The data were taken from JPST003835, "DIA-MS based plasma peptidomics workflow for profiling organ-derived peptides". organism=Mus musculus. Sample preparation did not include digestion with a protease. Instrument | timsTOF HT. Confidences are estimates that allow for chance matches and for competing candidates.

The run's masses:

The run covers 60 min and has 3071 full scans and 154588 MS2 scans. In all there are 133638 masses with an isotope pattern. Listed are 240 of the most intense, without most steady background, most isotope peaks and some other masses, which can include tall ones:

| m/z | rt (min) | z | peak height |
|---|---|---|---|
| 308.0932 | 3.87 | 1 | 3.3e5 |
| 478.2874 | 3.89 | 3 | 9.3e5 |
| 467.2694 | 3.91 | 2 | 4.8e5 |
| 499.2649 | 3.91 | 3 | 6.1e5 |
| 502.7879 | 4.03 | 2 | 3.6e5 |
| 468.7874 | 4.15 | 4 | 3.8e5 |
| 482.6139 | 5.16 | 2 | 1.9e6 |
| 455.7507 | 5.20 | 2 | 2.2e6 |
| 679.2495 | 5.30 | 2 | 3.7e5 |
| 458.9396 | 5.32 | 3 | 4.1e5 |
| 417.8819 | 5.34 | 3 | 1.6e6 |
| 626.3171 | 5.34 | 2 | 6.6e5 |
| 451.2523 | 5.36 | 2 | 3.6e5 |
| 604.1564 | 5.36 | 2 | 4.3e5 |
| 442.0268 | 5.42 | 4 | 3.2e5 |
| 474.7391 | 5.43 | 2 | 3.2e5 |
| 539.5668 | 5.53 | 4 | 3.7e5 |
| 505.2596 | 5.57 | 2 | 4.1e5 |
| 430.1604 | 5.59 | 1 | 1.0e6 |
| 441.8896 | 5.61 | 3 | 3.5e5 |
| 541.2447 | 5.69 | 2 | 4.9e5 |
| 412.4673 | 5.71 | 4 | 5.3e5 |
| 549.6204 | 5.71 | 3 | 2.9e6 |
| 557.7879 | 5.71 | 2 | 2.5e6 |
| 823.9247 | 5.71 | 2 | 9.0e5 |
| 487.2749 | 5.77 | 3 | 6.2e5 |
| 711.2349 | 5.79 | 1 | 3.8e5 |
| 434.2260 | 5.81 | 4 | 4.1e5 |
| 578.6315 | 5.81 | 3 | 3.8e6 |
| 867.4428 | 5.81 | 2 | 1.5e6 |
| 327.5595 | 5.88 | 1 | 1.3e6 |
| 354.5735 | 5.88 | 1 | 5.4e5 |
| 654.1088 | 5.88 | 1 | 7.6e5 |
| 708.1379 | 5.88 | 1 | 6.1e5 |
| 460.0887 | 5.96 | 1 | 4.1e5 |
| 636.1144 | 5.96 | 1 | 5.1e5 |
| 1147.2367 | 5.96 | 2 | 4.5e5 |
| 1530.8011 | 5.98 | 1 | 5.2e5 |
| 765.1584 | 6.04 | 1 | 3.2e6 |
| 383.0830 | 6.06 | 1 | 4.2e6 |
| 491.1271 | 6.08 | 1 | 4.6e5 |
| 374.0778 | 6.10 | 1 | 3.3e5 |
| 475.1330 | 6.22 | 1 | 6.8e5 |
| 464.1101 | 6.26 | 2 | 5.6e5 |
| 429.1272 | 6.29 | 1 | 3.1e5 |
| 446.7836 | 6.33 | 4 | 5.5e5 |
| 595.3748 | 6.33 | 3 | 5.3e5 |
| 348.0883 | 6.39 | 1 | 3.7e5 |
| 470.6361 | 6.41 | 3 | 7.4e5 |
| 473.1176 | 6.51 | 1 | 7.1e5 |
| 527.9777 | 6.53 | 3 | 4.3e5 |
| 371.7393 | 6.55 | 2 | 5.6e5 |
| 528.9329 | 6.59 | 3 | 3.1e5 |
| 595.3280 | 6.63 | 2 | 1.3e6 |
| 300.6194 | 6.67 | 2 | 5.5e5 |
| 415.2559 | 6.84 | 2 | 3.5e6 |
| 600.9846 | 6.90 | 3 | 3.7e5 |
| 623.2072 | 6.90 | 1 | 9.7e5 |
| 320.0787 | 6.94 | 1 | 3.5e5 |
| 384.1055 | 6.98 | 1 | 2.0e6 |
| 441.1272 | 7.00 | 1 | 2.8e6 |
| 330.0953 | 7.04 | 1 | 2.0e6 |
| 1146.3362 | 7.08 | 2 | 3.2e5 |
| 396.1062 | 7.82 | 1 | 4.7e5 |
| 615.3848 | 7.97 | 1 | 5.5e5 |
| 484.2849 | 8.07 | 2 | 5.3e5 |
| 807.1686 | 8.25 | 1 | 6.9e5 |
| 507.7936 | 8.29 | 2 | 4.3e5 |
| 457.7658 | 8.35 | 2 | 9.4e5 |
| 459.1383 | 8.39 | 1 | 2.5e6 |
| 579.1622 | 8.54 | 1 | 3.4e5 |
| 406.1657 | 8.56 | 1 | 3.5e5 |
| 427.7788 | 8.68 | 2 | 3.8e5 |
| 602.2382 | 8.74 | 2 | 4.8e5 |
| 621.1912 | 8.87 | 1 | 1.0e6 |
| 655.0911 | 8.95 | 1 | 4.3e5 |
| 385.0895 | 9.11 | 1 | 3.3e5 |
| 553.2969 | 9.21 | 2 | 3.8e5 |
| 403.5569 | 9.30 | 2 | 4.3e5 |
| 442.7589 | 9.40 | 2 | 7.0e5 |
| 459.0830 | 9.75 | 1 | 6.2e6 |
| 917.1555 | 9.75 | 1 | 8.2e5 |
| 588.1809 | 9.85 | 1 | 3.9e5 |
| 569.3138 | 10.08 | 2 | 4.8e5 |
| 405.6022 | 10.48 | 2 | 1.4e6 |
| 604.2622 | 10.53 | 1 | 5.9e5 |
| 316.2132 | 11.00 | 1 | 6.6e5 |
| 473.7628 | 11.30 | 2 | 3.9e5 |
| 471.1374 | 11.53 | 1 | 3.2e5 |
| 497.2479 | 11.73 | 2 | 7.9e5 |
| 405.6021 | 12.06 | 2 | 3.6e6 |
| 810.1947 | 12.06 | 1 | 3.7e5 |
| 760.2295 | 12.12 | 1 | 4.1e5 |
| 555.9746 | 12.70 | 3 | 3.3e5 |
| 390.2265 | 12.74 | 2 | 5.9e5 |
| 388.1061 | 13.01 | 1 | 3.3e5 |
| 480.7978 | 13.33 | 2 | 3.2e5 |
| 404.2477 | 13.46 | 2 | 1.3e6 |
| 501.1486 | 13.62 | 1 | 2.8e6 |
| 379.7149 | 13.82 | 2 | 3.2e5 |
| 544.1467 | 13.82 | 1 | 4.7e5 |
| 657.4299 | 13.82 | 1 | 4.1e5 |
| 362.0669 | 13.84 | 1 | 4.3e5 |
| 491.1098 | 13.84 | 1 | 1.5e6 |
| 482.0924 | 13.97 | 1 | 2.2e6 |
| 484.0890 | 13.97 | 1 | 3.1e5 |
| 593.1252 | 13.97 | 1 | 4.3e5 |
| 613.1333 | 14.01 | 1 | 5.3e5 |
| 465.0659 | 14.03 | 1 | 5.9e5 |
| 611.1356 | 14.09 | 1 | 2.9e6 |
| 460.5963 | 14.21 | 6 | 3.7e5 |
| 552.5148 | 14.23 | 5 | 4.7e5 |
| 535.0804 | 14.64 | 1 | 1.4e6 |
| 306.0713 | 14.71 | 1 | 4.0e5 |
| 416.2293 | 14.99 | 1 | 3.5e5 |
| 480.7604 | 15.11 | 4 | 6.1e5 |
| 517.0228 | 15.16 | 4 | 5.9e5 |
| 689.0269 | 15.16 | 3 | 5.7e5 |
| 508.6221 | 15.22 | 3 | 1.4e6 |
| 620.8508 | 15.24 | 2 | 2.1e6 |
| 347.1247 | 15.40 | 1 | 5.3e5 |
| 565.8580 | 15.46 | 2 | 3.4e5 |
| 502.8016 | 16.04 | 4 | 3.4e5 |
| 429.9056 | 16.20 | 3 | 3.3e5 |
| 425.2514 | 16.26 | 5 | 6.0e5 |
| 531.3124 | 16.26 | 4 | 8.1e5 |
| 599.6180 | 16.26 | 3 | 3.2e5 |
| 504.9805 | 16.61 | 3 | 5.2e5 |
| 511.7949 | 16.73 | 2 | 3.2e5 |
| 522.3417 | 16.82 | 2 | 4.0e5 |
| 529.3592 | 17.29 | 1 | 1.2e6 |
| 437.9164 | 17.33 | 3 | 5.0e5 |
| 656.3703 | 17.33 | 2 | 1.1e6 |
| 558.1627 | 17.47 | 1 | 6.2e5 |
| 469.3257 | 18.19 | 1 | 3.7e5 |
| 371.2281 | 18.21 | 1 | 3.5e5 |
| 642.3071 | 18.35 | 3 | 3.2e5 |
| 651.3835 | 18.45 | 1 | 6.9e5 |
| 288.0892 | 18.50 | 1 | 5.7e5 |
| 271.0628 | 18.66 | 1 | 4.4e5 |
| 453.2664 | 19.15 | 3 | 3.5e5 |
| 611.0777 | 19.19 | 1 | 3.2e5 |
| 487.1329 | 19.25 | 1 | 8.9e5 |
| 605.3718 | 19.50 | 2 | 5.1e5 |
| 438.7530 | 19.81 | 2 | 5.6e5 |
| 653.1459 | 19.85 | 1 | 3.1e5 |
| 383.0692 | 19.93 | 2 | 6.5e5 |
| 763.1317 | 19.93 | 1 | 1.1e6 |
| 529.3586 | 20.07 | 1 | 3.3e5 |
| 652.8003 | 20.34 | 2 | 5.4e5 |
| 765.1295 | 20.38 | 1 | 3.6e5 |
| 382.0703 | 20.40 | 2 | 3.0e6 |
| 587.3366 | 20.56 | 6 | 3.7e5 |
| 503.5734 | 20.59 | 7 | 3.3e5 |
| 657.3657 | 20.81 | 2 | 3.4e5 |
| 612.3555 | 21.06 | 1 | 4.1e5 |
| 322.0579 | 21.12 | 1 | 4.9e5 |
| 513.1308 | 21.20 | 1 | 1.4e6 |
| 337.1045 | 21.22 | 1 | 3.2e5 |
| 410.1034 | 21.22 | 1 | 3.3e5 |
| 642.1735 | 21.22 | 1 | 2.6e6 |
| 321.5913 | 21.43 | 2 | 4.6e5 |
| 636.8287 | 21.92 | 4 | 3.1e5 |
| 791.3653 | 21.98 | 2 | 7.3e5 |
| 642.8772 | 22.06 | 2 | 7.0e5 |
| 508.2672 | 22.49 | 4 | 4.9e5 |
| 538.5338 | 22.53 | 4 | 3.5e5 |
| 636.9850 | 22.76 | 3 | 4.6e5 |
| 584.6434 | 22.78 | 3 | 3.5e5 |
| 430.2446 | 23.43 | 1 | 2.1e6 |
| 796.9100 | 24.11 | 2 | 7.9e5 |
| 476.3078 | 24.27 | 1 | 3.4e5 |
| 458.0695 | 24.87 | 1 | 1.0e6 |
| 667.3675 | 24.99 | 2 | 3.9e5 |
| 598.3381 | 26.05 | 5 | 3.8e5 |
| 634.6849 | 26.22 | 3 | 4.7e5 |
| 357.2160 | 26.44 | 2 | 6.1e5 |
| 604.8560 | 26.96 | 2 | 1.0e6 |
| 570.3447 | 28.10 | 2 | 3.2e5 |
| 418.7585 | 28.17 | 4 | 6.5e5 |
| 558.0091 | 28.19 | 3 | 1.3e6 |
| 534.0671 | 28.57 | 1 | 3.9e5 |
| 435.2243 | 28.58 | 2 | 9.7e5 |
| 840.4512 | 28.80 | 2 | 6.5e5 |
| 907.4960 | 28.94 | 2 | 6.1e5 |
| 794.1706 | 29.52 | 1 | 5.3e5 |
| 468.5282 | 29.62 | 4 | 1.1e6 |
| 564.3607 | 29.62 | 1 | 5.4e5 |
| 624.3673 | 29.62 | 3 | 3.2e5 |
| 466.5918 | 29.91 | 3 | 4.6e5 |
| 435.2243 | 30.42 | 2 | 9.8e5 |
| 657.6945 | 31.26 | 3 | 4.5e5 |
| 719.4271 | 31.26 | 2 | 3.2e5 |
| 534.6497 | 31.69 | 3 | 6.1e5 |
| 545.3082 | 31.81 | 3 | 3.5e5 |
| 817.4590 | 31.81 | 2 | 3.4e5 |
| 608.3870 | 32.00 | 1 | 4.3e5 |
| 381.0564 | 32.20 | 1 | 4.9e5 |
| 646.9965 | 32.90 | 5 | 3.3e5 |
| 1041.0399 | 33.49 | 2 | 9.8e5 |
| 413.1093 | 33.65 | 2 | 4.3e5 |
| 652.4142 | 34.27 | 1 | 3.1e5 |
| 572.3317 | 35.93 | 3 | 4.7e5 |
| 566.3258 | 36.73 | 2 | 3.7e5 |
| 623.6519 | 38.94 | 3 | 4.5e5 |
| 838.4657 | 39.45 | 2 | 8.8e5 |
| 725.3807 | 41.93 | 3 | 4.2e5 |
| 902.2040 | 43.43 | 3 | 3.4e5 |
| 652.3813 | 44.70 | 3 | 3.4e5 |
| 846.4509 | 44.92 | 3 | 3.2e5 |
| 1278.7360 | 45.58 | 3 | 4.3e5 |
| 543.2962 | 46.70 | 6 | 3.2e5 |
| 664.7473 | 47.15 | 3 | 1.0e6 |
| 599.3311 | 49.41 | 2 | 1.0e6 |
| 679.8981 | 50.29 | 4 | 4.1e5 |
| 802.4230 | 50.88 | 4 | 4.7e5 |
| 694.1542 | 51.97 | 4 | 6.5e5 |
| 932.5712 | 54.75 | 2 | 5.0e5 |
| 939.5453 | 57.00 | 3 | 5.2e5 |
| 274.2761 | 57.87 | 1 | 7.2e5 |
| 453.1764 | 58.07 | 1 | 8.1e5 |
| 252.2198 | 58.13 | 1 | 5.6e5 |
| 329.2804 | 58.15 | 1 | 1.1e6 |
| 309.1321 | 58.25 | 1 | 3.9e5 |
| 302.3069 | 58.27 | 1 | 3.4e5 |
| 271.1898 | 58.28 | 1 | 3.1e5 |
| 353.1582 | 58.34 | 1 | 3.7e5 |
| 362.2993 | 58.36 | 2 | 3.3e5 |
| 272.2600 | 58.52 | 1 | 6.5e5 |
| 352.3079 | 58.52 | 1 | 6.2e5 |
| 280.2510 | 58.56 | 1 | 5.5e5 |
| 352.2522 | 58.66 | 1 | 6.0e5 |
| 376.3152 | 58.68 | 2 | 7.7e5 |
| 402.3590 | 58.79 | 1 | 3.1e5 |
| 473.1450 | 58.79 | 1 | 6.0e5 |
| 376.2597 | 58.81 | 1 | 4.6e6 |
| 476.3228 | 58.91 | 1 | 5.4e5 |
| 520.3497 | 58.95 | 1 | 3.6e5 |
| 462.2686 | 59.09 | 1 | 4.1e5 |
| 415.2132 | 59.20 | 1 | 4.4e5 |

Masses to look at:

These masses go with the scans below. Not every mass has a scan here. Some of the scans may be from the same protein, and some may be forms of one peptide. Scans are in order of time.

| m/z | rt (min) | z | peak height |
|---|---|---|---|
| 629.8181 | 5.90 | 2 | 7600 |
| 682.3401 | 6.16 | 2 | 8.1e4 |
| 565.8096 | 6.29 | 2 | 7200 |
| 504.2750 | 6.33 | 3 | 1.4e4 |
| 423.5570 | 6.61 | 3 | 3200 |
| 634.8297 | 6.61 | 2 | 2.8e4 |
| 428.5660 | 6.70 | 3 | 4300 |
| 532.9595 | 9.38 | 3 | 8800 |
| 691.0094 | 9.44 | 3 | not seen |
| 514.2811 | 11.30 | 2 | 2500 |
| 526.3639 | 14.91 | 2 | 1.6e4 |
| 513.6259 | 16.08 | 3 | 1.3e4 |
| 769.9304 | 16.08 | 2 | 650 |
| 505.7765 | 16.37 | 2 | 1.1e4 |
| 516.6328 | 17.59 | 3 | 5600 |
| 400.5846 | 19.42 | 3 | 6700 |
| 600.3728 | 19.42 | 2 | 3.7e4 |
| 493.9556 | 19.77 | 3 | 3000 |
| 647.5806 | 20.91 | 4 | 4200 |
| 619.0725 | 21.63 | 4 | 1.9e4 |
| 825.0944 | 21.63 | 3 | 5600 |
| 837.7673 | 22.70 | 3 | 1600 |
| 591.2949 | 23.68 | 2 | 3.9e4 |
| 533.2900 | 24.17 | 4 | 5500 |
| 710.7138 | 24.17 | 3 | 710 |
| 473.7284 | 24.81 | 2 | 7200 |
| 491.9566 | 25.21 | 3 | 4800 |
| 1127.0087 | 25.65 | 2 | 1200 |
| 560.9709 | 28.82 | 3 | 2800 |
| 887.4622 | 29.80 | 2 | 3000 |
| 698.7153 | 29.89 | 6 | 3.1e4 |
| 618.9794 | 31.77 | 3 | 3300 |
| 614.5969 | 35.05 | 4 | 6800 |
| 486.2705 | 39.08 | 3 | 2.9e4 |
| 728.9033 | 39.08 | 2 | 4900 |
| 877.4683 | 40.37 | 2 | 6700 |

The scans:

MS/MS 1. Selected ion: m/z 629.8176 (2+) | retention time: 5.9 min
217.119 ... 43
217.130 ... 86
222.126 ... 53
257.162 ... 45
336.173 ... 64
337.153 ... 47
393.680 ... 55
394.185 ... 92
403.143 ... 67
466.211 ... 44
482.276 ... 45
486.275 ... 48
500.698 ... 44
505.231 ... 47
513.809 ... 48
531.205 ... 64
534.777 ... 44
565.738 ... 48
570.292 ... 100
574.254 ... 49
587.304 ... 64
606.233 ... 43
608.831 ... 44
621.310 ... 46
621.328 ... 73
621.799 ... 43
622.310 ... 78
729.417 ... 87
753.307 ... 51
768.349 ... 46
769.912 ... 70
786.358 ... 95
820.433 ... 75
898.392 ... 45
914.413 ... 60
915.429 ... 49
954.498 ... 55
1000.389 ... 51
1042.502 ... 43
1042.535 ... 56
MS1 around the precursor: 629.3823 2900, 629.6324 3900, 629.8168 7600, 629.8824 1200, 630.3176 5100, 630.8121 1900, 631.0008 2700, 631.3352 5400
Ranking:
- (ac)-MNNQKQQKPT (prob. 99%)
From: eIF5-mimic protein 2 (Bzw1, Q9CQC6)
Peaks accounted for: 217.119 (y2); 393.680 (b6++); 486.275 (y8++); 534.777 (y9-NH3++); 570.292 (b9++); 621.310 (parent-NH3++); 729.417 (y6); 768.349 (b6-H2O); 786.358 (b6); 914.413 (b7); 954.498 (y8-NH3); 1042.502 (b8)

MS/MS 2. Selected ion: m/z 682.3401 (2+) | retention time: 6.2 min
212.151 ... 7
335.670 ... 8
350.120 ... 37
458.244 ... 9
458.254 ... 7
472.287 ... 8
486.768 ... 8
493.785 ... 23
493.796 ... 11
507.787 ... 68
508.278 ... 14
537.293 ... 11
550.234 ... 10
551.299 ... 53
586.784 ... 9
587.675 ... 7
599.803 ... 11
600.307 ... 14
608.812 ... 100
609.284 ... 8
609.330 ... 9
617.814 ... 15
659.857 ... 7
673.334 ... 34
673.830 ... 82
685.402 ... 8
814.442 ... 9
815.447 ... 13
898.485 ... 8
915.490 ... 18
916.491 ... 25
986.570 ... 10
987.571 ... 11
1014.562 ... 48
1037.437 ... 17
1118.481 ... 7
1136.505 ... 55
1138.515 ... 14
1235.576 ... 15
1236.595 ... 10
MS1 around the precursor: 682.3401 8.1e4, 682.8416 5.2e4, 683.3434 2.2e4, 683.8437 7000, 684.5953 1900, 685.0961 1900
Ranking:
- KVVSRDETVSDE (prob. 99%)
From: Cytochrome P450 3A13 (Cyp3a13, Q64464)
Peaks accounted for: 350.120 (y3); 458.244 (b8++); 507.787 (b9++); 550.234 (y5); 551.299 (b10++); 599.803 (b11-H2O++); 600.307 (b11-H2O++ isotope); 608.812 (b11++); 609.284 (y11-H2O++); 673.334 (parent-H2O++); 673.830 (parent-NH3++); 685.402 (b6); 814.442 (b7); 915.490 (b8); 986.570 (a9); 987.571 (a9 isotope); 1014.562 (b9); 1037.437 (y9); 1136.505 (y10); 1235.576 (y11)

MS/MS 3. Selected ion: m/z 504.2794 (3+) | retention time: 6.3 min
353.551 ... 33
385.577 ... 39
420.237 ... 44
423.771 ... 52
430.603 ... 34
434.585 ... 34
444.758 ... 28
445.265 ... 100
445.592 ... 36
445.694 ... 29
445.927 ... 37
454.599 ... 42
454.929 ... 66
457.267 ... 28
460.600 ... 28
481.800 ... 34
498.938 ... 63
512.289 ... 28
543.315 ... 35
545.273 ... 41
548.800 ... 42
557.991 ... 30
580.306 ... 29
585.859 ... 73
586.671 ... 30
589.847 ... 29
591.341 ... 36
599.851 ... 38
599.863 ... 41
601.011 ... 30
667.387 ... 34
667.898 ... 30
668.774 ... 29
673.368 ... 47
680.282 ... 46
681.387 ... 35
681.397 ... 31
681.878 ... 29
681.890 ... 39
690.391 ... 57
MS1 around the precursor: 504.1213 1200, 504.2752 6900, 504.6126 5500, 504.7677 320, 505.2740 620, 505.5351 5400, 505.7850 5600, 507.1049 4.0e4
Ranking:
- RTTEGKKRQLYM (prob. 99%)
From: RNA cytosine C(5)-methyltransferase NSUN2 (Nsun2, Q1HFZ0)
Peaks accounted for: 512.289 (y8++); 543.315 (b9++); 545.273 (b5); 591.341 (b10-NH3++); 599.851 (b10++); 673.368 (b6); 681.387 (b11++); 681.890 (b11++ isotope)

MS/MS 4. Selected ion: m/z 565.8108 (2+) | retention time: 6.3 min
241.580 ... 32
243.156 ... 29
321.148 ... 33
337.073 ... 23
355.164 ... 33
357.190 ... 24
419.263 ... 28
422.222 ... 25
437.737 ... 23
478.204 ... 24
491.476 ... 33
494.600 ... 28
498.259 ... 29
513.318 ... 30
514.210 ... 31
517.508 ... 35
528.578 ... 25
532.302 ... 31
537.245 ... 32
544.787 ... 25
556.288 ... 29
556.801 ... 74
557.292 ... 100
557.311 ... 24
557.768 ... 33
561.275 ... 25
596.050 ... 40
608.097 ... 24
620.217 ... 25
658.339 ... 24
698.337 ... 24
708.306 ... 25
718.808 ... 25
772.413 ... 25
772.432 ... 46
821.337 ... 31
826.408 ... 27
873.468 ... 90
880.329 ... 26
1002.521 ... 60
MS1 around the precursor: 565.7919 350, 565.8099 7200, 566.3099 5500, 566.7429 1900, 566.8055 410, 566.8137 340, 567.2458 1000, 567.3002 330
Ranking:
- KETPQEIASK (prob. 90%)
From: Sorbitol dehydrogenase (Sord, Q64442)
Peaks accounted for: 355.164 (int(PQE)); 556.801 (parent-H2O++); 557.292 (parent-NH3++); 658.339 (y6-NH3); 772.413 (y7); 873.468 (y8); 1002.521 (y9)

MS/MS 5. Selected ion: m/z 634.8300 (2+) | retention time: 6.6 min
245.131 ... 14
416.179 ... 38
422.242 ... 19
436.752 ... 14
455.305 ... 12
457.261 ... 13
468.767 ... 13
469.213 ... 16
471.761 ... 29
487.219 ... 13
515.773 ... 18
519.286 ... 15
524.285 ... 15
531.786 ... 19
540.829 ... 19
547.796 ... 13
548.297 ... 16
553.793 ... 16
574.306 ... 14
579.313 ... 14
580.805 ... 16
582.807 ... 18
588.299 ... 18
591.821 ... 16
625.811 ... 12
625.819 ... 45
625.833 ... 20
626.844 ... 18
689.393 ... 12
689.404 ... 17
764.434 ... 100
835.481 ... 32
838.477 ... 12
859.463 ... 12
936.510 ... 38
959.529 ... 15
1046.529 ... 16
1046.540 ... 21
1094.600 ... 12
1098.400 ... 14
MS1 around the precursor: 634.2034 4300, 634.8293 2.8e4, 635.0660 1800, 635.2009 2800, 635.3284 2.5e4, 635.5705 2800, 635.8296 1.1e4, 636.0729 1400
Ranking:
- SSGTTAPKKTSFG (prob. 99%)
From: NADH dehydrogenase [ubiquinone] flavoprotein 1, mitochondrial (Ndufv1, Q91YT0)
Peaks accounted for: 416.179 (b5-H2O); 468.767 (y9++); 487.219 (b6-H2O); 519.286 (y10++); 547.796 (y11++); 548.297 (y11++ isotope); 582.807 (y12-NH3++); 588.299 (b12-H2O++); 625.819 (parent-H2O++); 689.404 (int(PKKTSF)); 764.434 (y7); 835.481 (y8); 936.510 (y9); 959.529 (b10); 1046.540 (b11); 1094.600 (y11)

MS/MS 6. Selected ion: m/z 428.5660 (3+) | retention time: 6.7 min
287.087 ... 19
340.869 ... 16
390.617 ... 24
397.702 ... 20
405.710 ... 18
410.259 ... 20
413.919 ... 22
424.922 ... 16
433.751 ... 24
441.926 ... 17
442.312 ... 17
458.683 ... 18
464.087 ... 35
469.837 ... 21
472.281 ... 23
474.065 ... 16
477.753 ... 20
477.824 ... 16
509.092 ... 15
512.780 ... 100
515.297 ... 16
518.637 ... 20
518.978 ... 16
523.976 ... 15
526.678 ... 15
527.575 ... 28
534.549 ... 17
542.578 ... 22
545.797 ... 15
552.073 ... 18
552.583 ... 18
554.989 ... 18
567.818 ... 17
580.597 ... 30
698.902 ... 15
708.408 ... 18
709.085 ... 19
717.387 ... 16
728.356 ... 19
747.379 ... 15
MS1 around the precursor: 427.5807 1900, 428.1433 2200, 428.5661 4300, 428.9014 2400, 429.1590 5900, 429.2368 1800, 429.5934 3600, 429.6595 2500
Ranking:
- MKASGTLREYK (prob. 60%)
From: Large ribosomal subunit protein eL20 (Rpl18a, P62717), if the peptide is right
Peaks accounted for: 512.780 (y9++); 567.818 (y10-H2O++); 708.408 (y5)

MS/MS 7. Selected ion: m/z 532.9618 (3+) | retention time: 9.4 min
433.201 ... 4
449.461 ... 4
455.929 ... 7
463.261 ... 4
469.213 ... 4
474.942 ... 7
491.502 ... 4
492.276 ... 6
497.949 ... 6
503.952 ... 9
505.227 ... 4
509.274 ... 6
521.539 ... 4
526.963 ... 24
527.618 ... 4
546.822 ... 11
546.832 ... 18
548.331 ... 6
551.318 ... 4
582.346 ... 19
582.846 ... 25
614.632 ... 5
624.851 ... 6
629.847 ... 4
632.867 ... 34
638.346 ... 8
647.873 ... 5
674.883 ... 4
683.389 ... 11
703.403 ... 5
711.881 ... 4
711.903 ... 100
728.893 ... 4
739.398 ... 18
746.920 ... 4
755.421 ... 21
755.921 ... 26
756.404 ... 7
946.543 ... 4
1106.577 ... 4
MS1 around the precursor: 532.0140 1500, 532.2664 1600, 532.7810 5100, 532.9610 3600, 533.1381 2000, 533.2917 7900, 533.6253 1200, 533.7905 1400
Relative to scan 5, the neutral mass is about 328.22 Da heavier. Shifted by that mass, divided by the ion's charge: that scan's y9++ to 632.867 (y12++ here), y10++ to 683.389 (y13++ here), y11++ to 711.903 (y14++ here).
Ranking:
- SSGTTAPKKTSFGSLK (prob. 99%)
From: NADH dehydrogenase [ubiquinone] flavoprotein 1, mitochondrial (Ndufv1, Q91YT0)
Peaks accounted for: 455.929 (y13+++); 505.227 (b6); 526.963 (parent-H2O+++); 546.822 (y10++); 551.318 (y5); 582.346 (y11++); 582.846 (y11++ isotope); 632.867 (y12++); 638.346 (y6); 674.883 (y13-NH3++); 683.389 (y13++); 711.903 (y14++); 739.398 (y7); 755.421 (y15++); 755.921 (y15++ isotope)

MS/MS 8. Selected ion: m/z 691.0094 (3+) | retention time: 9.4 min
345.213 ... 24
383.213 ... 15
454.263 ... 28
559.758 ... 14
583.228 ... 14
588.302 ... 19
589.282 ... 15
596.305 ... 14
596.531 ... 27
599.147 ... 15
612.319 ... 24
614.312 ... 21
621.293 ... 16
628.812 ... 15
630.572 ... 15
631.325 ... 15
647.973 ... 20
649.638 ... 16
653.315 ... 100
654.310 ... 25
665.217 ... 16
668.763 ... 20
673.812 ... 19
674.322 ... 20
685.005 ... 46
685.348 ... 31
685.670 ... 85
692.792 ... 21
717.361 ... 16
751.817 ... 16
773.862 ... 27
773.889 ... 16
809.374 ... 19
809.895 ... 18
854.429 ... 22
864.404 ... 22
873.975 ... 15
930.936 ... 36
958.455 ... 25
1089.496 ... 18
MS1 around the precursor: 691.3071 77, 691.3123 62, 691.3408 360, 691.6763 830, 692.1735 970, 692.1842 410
Ranking:
- LPDKAAEEKMNQQGADTPK (prob. 99%)
From: SEC14-like protein 2 (Sec14l2, Q99J08)
Peaks accounted for: 345.213 (y3); 454.263 (b4); 588.302 (y6); 614.312 (b11++); 653.315 (y18+++); 673.812 (y12++); 685.005 (parent-H2O+++); 773.862 (y14++); 809.374 (y15++); 854.429 (b8); 930.936 (y17++); 958.455 (y9); 1089.496 (y10)

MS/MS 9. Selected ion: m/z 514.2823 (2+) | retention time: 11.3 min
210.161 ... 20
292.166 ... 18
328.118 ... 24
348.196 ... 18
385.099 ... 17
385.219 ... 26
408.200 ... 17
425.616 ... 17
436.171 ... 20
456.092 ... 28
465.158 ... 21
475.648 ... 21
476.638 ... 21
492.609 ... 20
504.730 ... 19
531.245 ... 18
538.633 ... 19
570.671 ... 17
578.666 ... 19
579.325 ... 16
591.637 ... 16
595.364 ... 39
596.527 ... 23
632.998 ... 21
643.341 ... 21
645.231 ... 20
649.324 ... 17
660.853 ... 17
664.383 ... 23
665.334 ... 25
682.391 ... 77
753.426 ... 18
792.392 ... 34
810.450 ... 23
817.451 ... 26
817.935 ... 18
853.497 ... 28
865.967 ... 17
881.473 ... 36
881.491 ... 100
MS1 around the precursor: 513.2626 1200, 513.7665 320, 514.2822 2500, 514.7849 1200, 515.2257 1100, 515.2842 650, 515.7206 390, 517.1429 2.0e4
Ranking:
- RVEPLSAGAQ (prob. 95%)
From: Cytochrome P450 CYP4F13 (Cyp4f13, Q99N19)
Peaks accounted for: 385.219 (b3); 595.364 (b5); 643.341 (y7); 664.383 (b6-H2O); 682.391 (b6); 753.426 (b7); 810.450 (b8); 853.497 (a9); 881.491 (b9)

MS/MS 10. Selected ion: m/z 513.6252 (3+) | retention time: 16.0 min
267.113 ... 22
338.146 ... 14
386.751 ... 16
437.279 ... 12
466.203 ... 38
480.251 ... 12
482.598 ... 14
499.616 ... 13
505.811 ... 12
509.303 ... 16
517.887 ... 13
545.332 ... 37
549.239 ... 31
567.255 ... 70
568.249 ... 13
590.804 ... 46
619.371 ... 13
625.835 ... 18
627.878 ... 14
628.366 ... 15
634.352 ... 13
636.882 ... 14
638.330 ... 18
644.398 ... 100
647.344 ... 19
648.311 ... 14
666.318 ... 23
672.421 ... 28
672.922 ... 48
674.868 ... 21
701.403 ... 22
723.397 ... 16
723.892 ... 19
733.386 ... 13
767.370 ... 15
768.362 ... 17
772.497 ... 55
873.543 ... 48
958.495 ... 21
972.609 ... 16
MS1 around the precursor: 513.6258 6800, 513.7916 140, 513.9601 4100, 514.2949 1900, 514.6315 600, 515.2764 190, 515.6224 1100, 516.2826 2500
Ranking:
- HEAAGTVTKVGELVK (prob. 99%)
From: Sorbitol dehydrogenase (Sord, Q64442)
Peaks accounted for: 267.113 (b2); 338.146 (b3); 386.751 (y7++); 437.279 (y8++); 466.203 (b5); 545.332 (y5); 549.239 (b6-H2O); 567.255 (b6); 590.804 (b12++); 627.878 (y13-H2O++); 628.366 (y13-NH3++); 636.882 (y13++); 638.330 (b13-H2O++); 644.398 (y6); 647.344 (b13++); 648.311 (b7-H2O); 666.318 (b7); 701.403 (y14++); 767.370 (b8); 772.497 (y7); 873.543 (y8); 972.609 (y9)

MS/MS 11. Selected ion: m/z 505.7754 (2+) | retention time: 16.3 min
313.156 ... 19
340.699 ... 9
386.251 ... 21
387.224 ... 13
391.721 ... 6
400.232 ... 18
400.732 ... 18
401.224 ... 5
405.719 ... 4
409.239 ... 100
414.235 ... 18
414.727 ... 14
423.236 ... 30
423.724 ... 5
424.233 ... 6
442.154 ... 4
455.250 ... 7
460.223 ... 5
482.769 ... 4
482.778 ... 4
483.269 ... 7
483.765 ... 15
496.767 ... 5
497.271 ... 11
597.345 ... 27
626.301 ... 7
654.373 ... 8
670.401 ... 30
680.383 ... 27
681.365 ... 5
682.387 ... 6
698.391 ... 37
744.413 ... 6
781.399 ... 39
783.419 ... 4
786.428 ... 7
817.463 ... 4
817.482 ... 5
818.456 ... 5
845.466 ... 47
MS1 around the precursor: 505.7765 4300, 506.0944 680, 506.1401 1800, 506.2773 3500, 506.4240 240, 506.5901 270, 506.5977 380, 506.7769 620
Ranking:
- TKRPNTFF (prob. 99%)
From: Large ribosomal subunit protein eL20 (Rpl18a, P62717)
Peaks accounted for: 313.156 (y2); 340.699 (b6-H2O++); 386.251 (b3); 414.235 (b7-H2O++); 414.727 (b7-NH3++); 423.236 (b7++); 455.250 (y7++); 496.767 (parent-H2O++); 597.345 (b5); 670.401 (a6); 680.383 (b6-H2O); 681.365 (b6-NH3); 698.391 (b6); 781.399 (y6); 817.463 (a7); 845.466 (b7)

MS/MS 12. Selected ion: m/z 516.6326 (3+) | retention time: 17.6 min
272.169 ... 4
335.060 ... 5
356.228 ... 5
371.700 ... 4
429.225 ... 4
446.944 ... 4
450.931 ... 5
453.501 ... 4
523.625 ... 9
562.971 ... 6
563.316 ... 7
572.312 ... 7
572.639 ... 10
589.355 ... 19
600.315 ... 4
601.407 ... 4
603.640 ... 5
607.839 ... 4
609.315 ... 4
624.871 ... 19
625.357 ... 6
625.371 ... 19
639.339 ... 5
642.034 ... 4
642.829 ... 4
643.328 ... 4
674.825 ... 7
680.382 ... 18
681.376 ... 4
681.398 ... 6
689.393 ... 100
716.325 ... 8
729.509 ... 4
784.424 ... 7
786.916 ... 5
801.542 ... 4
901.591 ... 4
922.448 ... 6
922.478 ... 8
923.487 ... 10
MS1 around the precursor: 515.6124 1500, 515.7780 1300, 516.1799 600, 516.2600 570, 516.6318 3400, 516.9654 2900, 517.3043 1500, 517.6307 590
Ranking:
- AVEAFETAKKGVGLK (prob. 90%)
From: Sorbitol dehydrogenase (Sord, Q64442)
Peaks accounted for: 589.355 (y11++); 601.407 (y6); 607.839 (b12-NH3++); 624.871 (y12++); 625.371 (y12++ isotope); 680.382 (y13-H2O++); 689.393 (y13++); 729.509 (y7); 901.591 (y9)

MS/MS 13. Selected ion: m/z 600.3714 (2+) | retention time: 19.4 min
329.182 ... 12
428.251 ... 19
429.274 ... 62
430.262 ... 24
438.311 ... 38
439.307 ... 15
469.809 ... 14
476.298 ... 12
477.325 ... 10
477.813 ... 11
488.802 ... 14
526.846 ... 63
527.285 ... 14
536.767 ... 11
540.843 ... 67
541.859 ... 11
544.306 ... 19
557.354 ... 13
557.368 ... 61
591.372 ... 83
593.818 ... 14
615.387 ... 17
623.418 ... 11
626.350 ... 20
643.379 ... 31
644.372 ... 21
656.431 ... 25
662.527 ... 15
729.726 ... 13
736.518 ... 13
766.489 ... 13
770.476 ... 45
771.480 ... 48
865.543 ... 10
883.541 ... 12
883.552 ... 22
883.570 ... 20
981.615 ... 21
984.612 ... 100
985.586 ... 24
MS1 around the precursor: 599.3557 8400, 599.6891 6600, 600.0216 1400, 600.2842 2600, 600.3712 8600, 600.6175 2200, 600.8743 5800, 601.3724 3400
Ranking:
- SKTLNVKPLVT (prob. 99%)
From: Sorbitol dehydrogenase (Sord, Q64442)
Peaks accounted for: 329.182 (int(TLN)); 428.251 (int(TLNV)); 429.274 (y4); 430.262 (b4); 438.311 (int(VKPL)); 527.285 (b5-NH3); 540.843 (b10++); 544.306 (b5); 557.368 (y5); 591.372 (parent-H2O++); 615.387 (a6); 626.350 (b6-NH3); 643.379 (b6); 656.431 (y6); 770.476 (y7); 771.480 (b7); 865.543 (y8-H2O); 883.570 (y8); 981.615 (b9); 984.612 (y9)

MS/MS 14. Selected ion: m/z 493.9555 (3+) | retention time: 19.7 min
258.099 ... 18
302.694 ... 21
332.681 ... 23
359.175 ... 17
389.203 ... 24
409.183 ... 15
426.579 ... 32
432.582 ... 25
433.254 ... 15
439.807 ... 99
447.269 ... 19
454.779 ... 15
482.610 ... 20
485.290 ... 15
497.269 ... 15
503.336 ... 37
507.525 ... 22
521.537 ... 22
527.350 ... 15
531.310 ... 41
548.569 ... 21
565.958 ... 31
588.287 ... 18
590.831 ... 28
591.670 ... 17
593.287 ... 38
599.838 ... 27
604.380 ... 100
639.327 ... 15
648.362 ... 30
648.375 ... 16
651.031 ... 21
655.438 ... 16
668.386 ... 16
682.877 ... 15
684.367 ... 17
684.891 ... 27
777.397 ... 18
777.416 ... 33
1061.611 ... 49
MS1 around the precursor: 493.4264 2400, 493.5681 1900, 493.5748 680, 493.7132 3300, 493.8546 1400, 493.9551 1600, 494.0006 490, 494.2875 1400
Ranking:
- LAPHPFNVTISKR (prob. 99%)
From: Cytochrome P450 2U1 (Cyp2u1, Q9CX98)
Peaks accounted for: 302.694 (y5++); 359.175 (int(PFN)); 389.203 (b7++); 432.582 (y11+++); 503.336 (y4); 531.310 (y9++); 590.831 (y10-H2O++); 593.287 (int(PHPFN)); 599.838 (y10++); 604.380 (y5); 648.362 (y11++); 777.397 (b7); 1061.611 (y9)

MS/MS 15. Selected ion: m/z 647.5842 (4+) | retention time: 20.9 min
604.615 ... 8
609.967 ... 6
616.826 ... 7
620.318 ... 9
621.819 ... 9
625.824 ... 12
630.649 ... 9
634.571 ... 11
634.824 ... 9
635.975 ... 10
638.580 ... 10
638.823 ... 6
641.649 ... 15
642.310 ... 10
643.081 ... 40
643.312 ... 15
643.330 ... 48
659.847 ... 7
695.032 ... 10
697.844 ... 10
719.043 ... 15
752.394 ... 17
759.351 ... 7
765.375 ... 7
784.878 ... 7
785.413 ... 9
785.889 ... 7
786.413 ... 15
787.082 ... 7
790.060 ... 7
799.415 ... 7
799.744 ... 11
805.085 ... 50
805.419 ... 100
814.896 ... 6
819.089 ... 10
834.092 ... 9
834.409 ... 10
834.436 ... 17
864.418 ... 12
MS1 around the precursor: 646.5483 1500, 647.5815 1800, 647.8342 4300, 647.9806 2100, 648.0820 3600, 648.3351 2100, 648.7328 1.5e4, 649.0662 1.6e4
Ranking:
- SSGTTAPKKTSFGSLKDEDRIFTN (prob. 90%)
From: NADH dehydrogenase [ubiquinone] flavoprotein 1, mitochondrial (Ndufv1, Q91YT0)
Peaks accounted for: 616.826 (b13-H2O++); 625.824 (b13++); 643.081 (parent-H2O++++); 643.330 (parent-NH3++++); 695.032 (y18+++); 697.844 (y12++); 752.394 (y20+++); 765.375 (y6); 785.413 (b22+++); 805.085 (y22+++); 805.419 (y22+++ isotope); 814.896 (y14++); 819.089 (b23+++); 834.092 (y23+++)

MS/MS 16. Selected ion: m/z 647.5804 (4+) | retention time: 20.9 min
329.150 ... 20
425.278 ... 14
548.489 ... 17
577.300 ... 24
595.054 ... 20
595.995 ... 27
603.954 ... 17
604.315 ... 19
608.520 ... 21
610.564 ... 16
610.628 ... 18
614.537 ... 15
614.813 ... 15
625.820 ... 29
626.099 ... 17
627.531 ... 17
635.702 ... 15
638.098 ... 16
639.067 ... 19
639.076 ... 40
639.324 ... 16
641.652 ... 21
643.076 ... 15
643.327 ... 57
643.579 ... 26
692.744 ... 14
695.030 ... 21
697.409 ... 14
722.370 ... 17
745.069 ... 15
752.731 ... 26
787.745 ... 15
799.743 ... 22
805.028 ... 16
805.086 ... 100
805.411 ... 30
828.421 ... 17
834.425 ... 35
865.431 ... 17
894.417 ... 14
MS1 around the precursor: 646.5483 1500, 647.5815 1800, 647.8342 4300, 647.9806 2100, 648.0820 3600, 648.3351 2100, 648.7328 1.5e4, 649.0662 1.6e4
The same precursor as scan 15 and at about the same time. The peaks in common include scan 15's b13++, y18+++ and y22+++.
Ranking:
- SSGTTAPKKTSFGSLKDEDRIFTN (prob. 60%)
From: NADH dehydrogenase [ubiquinone] flavoprotein 1, mitochondrial (Ndufv1, Q91YT0), if the peptide is right
Peaks accounted for: 625.820 (b13++); 643.076 (parent-H2O++++); 643.327 (parent-NH3++++); 643.579 (parent-NH3++++ isotope); 695.030 (y18+++); 805.086 (y22+++); 865.431 (y15++); 894.417 (y7)

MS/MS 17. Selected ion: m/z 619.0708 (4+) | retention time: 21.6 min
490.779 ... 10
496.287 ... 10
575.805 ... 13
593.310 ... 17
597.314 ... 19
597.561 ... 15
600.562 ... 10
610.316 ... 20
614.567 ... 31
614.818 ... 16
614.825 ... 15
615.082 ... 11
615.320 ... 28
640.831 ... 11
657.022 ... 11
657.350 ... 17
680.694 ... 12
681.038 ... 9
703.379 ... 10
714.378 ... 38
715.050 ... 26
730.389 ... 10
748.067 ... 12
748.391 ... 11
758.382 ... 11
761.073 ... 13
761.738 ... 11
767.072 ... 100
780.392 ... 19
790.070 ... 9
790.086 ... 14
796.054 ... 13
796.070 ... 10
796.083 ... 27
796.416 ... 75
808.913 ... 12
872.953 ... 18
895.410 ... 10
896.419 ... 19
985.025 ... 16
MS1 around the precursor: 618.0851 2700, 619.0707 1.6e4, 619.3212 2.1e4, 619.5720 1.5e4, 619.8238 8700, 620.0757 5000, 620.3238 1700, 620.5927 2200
Relative to scan 15, the neutral mass is about 114.05 Da lighter. Shifted by that mass, divided by the ion's charge: scan 15's y12++ to 640.831 (y11++ here), y18+++ to 657.022 (y17+++ here), y20+++ to 714.378 (y19+++ here), y22+++ to 767.072 (y21+++ here), y23+++ to 796.083 (y22+++ here).
Ranking:
- SSGTTAPKKTSFGSLKDEDRIFT (prob. 90%)
From: NADH dehydrogenase [ubiquinone] flavoprotein 1, mitochondrial (Ndufv1, Q91YT0)
Peaks accounted for: 597.314 (b12++); 614.567 (parent-H2O++++); 614.818 (parent-NH3++++); 640.831 (y11++); 657.022 (y17+++); 657.350 (y17+++ isotope); 680.694 (y18+++); 714.378 (y19+++); 748.067 (y20+++); 767.072 (y21+++); 780.392 (y6); 796.083 (y22+++); 796.416 (y22+++ isotope); 985.025 (y17++)

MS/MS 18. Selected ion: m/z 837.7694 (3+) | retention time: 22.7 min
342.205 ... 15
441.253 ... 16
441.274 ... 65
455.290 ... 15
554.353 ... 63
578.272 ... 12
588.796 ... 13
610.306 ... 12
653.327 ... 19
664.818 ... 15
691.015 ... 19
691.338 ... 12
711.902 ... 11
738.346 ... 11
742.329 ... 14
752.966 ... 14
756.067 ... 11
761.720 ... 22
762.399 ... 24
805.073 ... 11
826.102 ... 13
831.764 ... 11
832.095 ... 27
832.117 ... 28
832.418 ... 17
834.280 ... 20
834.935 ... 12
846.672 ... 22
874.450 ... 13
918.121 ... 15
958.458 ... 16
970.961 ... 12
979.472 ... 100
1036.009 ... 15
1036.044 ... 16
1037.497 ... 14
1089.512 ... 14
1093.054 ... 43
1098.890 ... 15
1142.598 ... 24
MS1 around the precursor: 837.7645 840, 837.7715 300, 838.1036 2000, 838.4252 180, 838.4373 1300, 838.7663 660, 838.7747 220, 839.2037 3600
Ranking:
- VEVLLPDKAAEEKMNQQGADTPK (prob. 60%)
From: SEC14-like protein 2 (Sec14l2, Q99J08), if the peptide is right
Peaks accounted for: 342.205 (int(EVL)); 441.274 (b4); 455.290 (int(EVLL)); 554.353 (b5); 664.818 (y12-H2O++); 711.902 (b13++); 738.346 (y13++); 831.764 (parent-H2O+++); 832.095 (parent-NH3+++); 958.458 (y9); 970.961 (y18-NH3++); 979.472 (y18++); 1036.009 (y19++); 1089.512 (y10)

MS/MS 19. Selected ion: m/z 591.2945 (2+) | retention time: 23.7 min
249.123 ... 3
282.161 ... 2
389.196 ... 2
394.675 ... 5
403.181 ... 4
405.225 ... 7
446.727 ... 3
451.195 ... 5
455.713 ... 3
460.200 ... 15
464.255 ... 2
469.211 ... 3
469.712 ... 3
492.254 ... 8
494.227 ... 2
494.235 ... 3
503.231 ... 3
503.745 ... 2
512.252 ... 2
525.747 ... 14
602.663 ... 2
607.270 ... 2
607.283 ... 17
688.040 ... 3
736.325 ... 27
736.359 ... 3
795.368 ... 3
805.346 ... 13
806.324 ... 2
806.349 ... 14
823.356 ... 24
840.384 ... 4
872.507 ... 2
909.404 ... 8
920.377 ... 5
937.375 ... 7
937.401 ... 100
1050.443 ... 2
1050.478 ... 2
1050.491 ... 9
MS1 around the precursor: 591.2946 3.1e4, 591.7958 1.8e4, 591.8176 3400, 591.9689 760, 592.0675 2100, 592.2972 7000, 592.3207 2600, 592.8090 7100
Ranking:
- RTFSDESNIL (prob. 99%)
From: Phospholipid-transporting ATPase 11C (Atp11c, Q9QZW0)
Peaks accounted for: 249.123 (int(TF)); 403.181 (b7-H2O++); 405.225 (b3); 460.200 (b8-H2O++); 469.211 (b8++); 469.712 (b8++ isotope); 492.254 (b4); 525.747 (b9++); 607.283 (b5); 736.325 (b6); 795.368 (a7); 805.346 (b7-H2O); 806.324 (b7-NH3); 806.349 (b7-H2O isotope); 823.356 (b7); 909.404 (a8); 920.377 (b8-NH3); 937.401 (b8); 1050.491 (b9)

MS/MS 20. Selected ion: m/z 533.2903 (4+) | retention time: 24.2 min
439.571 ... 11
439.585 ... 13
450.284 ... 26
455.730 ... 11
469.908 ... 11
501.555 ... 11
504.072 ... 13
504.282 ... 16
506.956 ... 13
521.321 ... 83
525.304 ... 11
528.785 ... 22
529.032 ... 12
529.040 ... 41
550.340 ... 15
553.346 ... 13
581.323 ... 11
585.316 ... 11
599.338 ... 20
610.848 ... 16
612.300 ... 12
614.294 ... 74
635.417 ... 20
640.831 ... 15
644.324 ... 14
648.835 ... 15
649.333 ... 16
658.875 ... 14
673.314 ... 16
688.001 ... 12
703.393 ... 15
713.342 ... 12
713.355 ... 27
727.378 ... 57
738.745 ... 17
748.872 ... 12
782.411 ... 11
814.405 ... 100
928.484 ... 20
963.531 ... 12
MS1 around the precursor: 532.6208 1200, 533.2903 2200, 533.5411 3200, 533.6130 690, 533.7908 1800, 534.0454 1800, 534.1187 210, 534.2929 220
Ranking:
- (ac)-SGRVGDLSPKQEEALAKFR (prob. 99%)
From: SEC14-like protein 2 (Sec14l2, Q99J08)
Peaks accounted for: 439.585 (y11+++); 450.284 (y3); 521.321 (y4); 528.785 (parent-H2O++++); 529.032 (parent-NH3++++); 529.040 (parent-H2O++++ isotope); 612.300 (int(PKQEE)); 614.294 (b6); 648.835 (b12++); 649.333 (b12++ isotope); 658.875 (y11++); 713.355 (b13++); 727.378 (b7); 748.872 (b14++); 814.405 (b8); 963.531 (y8)

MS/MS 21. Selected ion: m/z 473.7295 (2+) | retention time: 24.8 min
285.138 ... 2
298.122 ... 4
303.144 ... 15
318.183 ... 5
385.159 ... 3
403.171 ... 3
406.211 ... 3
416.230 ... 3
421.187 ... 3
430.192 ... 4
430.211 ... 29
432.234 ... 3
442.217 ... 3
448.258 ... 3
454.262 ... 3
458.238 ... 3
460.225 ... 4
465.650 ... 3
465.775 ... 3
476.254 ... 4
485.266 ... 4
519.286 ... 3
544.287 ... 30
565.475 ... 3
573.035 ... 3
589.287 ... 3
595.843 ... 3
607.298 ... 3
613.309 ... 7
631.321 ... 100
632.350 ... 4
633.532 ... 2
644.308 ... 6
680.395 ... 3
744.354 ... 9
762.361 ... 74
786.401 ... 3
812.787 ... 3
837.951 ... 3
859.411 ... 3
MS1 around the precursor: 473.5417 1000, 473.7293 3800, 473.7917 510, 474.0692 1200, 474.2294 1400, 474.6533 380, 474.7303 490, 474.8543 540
Ranking:
- SPMSAGLFH (prob. 99%)
From: Carboxylesterase 3A (Ces3a, Q63880)
Peaks accounted for: 298.122 (b3-H2O); 303.144 (y2); 318.183 (int(GLF)); 385.159 (b4-H2O); 416.230 (y3); 430.211 (y8++); 544.287 (y5); 613.309 (y6-H2O); 631.321 (y6); 644.308 (b7); 744.354 (y7-H2O); 762.361 (y7); 859.411 (y8)

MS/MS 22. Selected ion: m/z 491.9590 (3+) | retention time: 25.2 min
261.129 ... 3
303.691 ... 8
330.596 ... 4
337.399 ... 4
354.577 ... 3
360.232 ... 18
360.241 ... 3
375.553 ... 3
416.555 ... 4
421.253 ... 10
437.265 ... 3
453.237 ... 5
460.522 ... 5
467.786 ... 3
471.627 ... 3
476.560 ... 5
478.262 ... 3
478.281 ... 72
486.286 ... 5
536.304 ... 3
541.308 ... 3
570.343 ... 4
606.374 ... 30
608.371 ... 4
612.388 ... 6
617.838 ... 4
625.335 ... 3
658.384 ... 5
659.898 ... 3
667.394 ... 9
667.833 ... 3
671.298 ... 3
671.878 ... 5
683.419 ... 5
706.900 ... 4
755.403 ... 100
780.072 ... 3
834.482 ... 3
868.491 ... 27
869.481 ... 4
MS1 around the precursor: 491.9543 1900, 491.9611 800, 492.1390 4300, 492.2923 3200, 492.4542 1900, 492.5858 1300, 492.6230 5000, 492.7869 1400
Ranking:
- AAIREVDIKGVFR (prob. 99%)
From: Sorbitol dehydrogenase (Sord, Q64442)
Peaks accounted for: 303.691 (y5++); 360.232 (y6++); 421.253 (y3); 478.281 (y4); 486.286 (parent-NH3+++); 541.308 (b5); 606.374 (y5); 755.403 (b7); 834.482 (y7); 868.491 (b8)

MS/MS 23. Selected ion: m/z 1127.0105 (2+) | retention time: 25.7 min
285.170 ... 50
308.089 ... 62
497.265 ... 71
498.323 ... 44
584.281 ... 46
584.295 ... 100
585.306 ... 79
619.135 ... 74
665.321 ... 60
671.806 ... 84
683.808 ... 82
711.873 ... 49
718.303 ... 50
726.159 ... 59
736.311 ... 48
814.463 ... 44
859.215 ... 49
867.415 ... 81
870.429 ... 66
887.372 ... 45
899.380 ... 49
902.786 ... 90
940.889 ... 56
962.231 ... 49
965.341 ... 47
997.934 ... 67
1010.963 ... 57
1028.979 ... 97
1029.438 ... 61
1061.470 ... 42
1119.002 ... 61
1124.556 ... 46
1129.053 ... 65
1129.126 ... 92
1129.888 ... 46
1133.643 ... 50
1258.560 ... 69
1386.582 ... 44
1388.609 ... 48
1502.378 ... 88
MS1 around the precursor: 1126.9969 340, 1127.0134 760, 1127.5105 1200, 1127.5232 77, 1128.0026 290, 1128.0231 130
Ranking:
- RQVLEEEDEEEPEGPPEEL (prob. 60%)
From: Ubiquinol-cytochrome c reductase complex assembly factor 4 (Uqcc4, Q6RUT7), if the peptide is right
Peaks accounted for: 285.170 (b2); 584.295 (y5); 867.415 (y8); 1061.470 (b18++)

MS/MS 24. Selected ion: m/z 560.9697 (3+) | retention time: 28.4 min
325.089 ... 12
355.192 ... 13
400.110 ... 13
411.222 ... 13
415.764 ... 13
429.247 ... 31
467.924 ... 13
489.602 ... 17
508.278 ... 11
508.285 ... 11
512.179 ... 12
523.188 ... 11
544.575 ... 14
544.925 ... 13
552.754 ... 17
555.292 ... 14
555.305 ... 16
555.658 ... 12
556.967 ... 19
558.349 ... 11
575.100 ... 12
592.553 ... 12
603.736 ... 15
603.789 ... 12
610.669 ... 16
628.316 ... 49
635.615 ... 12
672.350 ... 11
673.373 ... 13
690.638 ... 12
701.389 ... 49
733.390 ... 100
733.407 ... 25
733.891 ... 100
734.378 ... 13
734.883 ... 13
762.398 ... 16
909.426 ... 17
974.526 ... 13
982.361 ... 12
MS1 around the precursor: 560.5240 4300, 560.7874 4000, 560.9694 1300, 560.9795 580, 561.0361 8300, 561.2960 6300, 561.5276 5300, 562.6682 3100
Ranking:
- SKPIFAKM(ox)AFWNPK (prob. 90%)
From: Glutathione S-transferase Mu 2 (Gstm2, P15626)
Peaks accounted for: 429.247 (int(PIFA)); 555.292 (parent-NH3+++); 628.316 (y10++); 701.389 (y12-CH4SO++); 733.390 (y12++); 733.891 (y12++ isotope); 762.398 (y6); 909.426 (y7)

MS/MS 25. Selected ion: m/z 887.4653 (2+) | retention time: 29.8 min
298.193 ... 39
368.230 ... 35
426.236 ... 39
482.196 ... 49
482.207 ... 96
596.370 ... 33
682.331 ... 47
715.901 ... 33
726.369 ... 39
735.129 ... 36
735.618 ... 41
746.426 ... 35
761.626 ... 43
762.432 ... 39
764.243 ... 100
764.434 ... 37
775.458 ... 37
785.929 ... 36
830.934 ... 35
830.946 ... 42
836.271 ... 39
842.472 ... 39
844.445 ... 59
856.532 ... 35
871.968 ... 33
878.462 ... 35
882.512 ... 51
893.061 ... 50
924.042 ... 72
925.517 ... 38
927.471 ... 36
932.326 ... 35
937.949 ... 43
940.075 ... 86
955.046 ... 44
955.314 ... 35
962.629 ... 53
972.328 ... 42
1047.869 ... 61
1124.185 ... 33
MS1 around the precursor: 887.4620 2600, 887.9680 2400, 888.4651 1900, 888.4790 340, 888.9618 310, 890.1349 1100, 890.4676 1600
Ranking:
- (ac)-AAPAKGENLSLVVHGPGD (prob. 50%)
From: Sorbitol dehydrogenase (Sord, Q64442), if the peptide is right
Peaks accounted for: 482.196 (y5); 830.934 (y17++); 878.462 (parent-H2O++)

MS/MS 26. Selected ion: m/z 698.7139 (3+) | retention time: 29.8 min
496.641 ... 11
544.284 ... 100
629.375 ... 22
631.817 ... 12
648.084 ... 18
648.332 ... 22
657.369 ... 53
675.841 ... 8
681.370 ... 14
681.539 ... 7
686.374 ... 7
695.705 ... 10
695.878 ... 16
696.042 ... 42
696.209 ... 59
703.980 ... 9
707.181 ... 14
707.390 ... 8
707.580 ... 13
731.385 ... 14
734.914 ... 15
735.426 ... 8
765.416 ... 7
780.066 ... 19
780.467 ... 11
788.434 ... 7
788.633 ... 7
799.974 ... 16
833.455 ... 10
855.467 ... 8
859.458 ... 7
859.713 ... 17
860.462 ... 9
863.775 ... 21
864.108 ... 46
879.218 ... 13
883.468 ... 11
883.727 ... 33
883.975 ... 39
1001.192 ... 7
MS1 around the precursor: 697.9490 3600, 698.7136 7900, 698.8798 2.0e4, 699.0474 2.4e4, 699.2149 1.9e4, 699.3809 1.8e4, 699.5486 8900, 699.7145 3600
Ranking: not identified

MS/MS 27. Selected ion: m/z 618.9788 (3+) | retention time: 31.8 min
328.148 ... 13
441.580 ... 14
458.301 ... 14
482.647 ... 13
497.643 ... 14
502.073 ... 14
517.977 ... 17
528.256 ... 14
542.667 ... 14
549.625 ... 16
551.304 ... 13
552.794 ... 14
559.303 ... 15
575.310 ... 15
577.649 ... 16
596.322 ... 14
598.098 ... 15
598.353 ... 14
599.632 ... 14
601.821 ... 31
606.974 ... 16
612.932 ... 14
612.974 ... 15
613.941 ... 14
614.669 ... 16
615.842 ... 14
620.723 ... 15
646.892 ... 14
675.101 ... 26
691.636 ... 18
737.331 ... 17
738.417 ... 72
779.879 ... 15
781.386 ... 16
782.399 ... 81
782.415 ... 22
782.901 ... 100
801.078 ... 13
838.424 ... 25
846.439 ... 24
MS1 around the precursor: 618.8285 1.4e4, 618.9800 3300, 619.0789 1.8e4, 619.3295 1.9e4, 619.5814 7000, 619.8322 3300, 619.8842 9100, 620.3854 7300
Ranking:
- YQSFQTPQHPSFLFK (prob. 90%)
From: Galectin-3-binding protein (Lgals3bp, Q07797)
Peaks accounted for: 612.974 (parent-H2O+++); 737.331 (b6-H2O); 738.417 (y6); 781.386 (b13++); 782.399 (y13++); 782.901 (y13++ isotope); 846.439 (y14++)

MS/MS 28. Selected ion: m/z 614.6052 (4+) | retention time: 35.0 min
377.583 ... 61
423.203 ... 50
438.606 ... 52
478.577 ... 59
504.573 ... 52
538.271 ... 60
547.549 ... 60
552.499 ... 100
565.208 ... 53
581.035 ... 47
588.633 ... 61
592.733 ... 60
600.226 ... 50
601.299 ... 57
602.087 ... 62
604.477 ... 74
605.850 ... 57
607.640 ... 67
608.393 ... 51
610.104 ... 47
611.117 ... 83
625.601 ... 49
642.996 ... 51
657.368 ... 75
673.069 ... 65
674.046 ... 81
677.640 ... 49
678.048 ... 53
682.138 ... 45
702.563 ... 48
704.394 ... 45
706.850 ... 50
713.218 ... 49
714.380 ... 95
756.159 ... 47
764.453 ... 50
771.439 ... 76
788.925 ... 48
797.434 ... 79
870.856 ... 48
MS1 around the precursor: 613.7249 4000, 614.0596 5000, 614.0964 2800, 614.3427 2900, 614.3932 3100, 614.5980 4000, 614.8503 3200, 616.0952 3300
Ranking:
- HRFPLEKAVEAFETAKKGVGLK (prob. 50%)
- SRDGRLRSRGGAPLPILVMALYG (prob. 10%)
From: Sorbitol dehydrogenase (Sord, Q64442), if the peptide is right
Peaks accounted for (top candidate): 610.104 (parent-H2O++++); 704.394 (b12-H2O++)

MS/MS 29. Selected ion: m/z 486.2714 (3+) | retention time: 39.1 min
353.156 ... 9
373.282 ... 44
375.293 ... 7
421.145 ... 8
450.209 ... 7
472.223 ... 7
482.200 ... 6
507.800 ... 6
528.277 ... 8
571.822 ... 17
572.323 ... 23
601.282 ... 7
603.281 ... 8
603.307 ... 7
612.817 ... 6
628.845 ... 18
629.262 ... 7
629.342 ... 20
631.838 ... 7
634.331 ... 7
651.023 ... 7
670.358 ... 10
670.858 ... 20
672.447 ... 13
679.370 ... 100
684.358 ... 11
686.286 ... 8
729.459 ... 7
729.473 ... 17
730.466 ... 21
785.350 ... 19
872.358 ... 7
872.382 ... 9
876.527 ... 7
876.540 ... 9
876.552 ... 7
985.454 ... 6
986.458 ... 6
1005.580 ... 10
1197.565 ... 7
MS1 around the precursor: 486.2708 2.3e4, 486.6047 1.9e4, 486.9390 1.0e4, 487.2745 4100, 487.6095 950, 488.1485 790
Ranking:
- VTNHEFGWLLLK (prob. 99%)
From: Carboxylesterase 3A (Ces3a, Q63880) (or a close relative)
Peaks accounted for: 353.156 (int(TNH)); 373.282 (y3); 482.200 (int(TNHE)); 571.822 (y9++); 572.323 (y9++ isotope); 628.845 (y10++); 629.342 (y10++ isotope); 670.358 (y11-H2O++); 670.858 (y11-NH3++); 672.447 (y5); 679.370 (y11++); 876.540 (y7); 1005.580 (y8)

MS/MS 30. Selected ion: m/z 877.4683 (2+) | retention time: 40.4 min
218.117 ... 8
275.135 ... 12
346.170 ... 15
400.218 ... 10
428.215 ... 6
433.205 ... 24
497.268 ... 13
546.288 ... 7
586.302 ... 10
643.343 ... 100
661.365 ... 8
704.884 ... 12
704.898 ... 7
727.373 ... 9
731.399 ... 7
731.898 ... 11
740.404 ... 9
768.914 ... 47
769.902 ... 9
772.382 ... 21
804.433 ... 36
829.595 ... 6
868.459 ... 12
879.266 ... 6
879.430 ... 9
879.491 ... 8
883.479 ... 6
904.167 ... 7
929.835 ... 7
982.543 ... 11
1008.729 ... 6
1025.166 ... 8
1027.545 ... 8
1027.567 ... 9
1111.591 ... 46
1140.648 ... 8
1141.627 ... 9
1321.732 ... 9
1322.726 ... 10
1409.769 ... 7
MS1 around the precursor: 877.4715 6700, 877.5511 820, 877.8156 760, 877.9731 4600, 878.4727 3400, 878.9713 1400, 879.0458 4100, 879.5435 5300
Against scan 9, this peptide measures about 726.37 Da heavier. The peaks in common include that scan's y7. Moved by the same mass: that scan's b3 to 1111.591 (b10 here), b5 to 1321.732 (b12 here).
Ranking:
- AEGGLWLRVEPLSAGAQ (prob. 99%)
From: Cytochrome P450 CYP4F13 (Cyp4f13, Q99N19)
Peaks accounted for: 218.117 (y2); 275.135 (y3); 346.170 (y4); 400.218 (a5); 428.215 (b5); 433.205 (y5); 546.288 (y6); 643.343 (y7); 661.365 (b12++); 704.884 (b13++); 727.373 (b7); 731.399 (b14-H2O++); 731.898 (b14-NH3++); 740.404 (b14++); 768.914 (b15++); 772.382 (y8); 804.433 (b16++); 868.459 (parent-H2O++); 883.479 (b8); 982.543 (b9); 1027.545 (y10); 1111.591 (b10); 1140.648 (y11); 1321.732 (b12); 1322.726 (b12 isotope)

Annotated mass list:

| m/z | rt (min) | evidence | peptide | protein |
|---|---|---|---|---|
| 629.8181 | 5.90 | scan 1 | (ac)-MNNQKQQKPT | Bzw1 |
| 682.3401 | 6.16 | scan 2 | KVVSRDETVSDE | Cyp3a13 |
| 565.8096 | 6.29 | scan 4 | KETPQEIASK | Sord |
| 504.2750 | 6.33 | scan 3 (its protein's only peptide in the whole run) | RTTEGKKRQLYM | Nsun2 (rests on one peptide) |
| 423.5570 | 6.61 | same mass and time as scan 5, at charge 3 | SSGTTAPKKTSFG | Ndufv1 |
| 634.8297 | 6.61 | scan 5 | SSGTTAPKKTSFG | Ndufv1 |
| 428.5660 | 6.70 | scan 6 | MKASGTLREYK (uncertain) | Rpl18a, if the peptide is right |
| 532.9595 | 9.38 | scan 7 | SSGTTAPKKTSFGSLK | Ndufv1 |
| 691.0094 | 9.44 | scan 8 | LPDKAAEEKMNQQGADTPK | Sec14l2 |
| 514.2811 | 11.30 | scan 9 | RVEPLSAGAQ | Cyp4f13 |
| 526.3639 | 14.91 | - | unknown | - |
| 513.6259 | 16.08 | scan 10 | HEAAGTVTKVGELVK | Sord |
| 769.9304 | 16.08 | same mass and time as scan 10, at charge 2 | HEAAGTVTKVGELVK | Sord |
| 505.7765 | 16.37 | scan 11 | TKRPNTFF | Rpl18a |
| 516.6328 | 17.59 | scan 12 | AVEAFETAKKGVGLK | Sord |
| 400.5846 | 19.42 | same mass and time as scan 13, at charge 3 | SKTLNVKPLVT | Sord |
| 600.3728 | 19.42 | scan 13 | SKTLNVKPLVT | Sord |
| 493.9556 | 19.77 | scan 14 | LAPHPFNVTISKR | Cyp2u1 |
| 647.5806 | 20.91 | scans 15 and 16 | SSGTTAPKKTSFGSLKDEDRIFTN | Ndufv1 |
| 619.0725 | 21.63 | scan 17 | SSGTTAPKKTSFGSLKDEDRIFT | Ndufv1 |
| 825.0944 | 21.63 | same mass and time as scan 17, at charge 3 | SSGTTAPKKTSFGSLKDEDRIFT | Ndufv1 |
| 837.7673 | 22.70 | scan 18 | VEVLLPDKAAEEKMNQQGADTPK (uncertain) | Sec14l2, if the peptide is right |
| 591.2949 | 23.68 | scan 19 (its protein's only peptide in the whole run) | RTFSDESNIL | Atp11c (rests on one peptide) |
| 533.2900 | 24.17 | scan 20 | (ac)-SGRVGDLSPKQEEALAKFR | Sec14l2 |
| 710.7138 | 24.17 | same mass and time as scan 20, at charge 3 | (ac)-SGRVGDLSPKQEEALAKFR | Sec14l2 |
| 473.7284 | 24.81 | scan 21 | SPMSAGLFH | Ces3a |
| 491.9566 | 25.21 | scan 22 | AAIREVDIKGVFR | Sord |
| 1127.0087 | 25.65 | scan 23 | RQVLEEEDEEEPEGPPEEL (uncertain) | Uqcc4, if the peptide is right |
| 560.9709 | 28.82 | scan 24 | SKPIFAKM(ox)AFWNPK | Gstm2 |
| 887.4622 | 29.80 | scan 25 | (ac)-AAPAKGENLSLVVHGPGD (only a guess) | Sord, if the peptide is right |
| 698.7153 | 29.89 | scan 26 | unknown | - |
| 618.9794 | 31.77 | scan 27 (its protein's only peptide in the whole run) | YQSFQTPQHPSFLFK | Lgals3bp (rests on one peptide) |
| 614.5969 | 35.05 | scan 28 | HRFPLEKAVEAFETAKKGVGLK (only a guess) | Sord, if the peptide is right |
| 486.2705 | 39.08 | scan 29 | VTNHEFGWLLLK | Ces3a (or a close relative) |
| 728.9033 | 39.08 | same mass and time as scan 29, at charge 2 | VTNHEFGWLLLK | Ces3a (or a close relative) |
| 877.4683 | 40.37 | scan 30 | AEGGLWLRVEPLSAGAQ | Cyp4f13 |

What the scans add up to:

- Scans 4, 10, 12, 13 and 22: 5 peptides of Sorbitol dehydrogenase (Sord, Q64442). These scans cover residues 70-84, 226-235, 287-299, 313-323 and 331-345 of its 357 residues. Scans 25 and 28 may belong here too.
- Scans 5, 7, 15 and 17: 4 peptides of NADH dehydrogenase [ubiquinone] flavoprotein 1, mitochondrial (Ndufv1, Q91YT0). These scans cover residues 21-44 of its 464 residues. Scan 16 may belong here too.
- Scans 8 and 20: 2 peptides of SEC14-like protein 2 (Sec14l2, Q99J08). These scans cover residues 2-20 and 385-403 of its 403 residues. Scan 18 may belong here too.
- Scans 9 and 30: 2 peptides of Cytochrome P450 CYP4F13 (Cyp4f13, Q99N19). These scans cover residues 507-523 of its 523 residues.
- Scans 21 and 29: 2 peptides of Carboxylesterase 3A (Ces3a, Q63880). These scans cover residues 244-252 and 343-354 of its 571 residues. 1 of the peptides could also come from a close relative.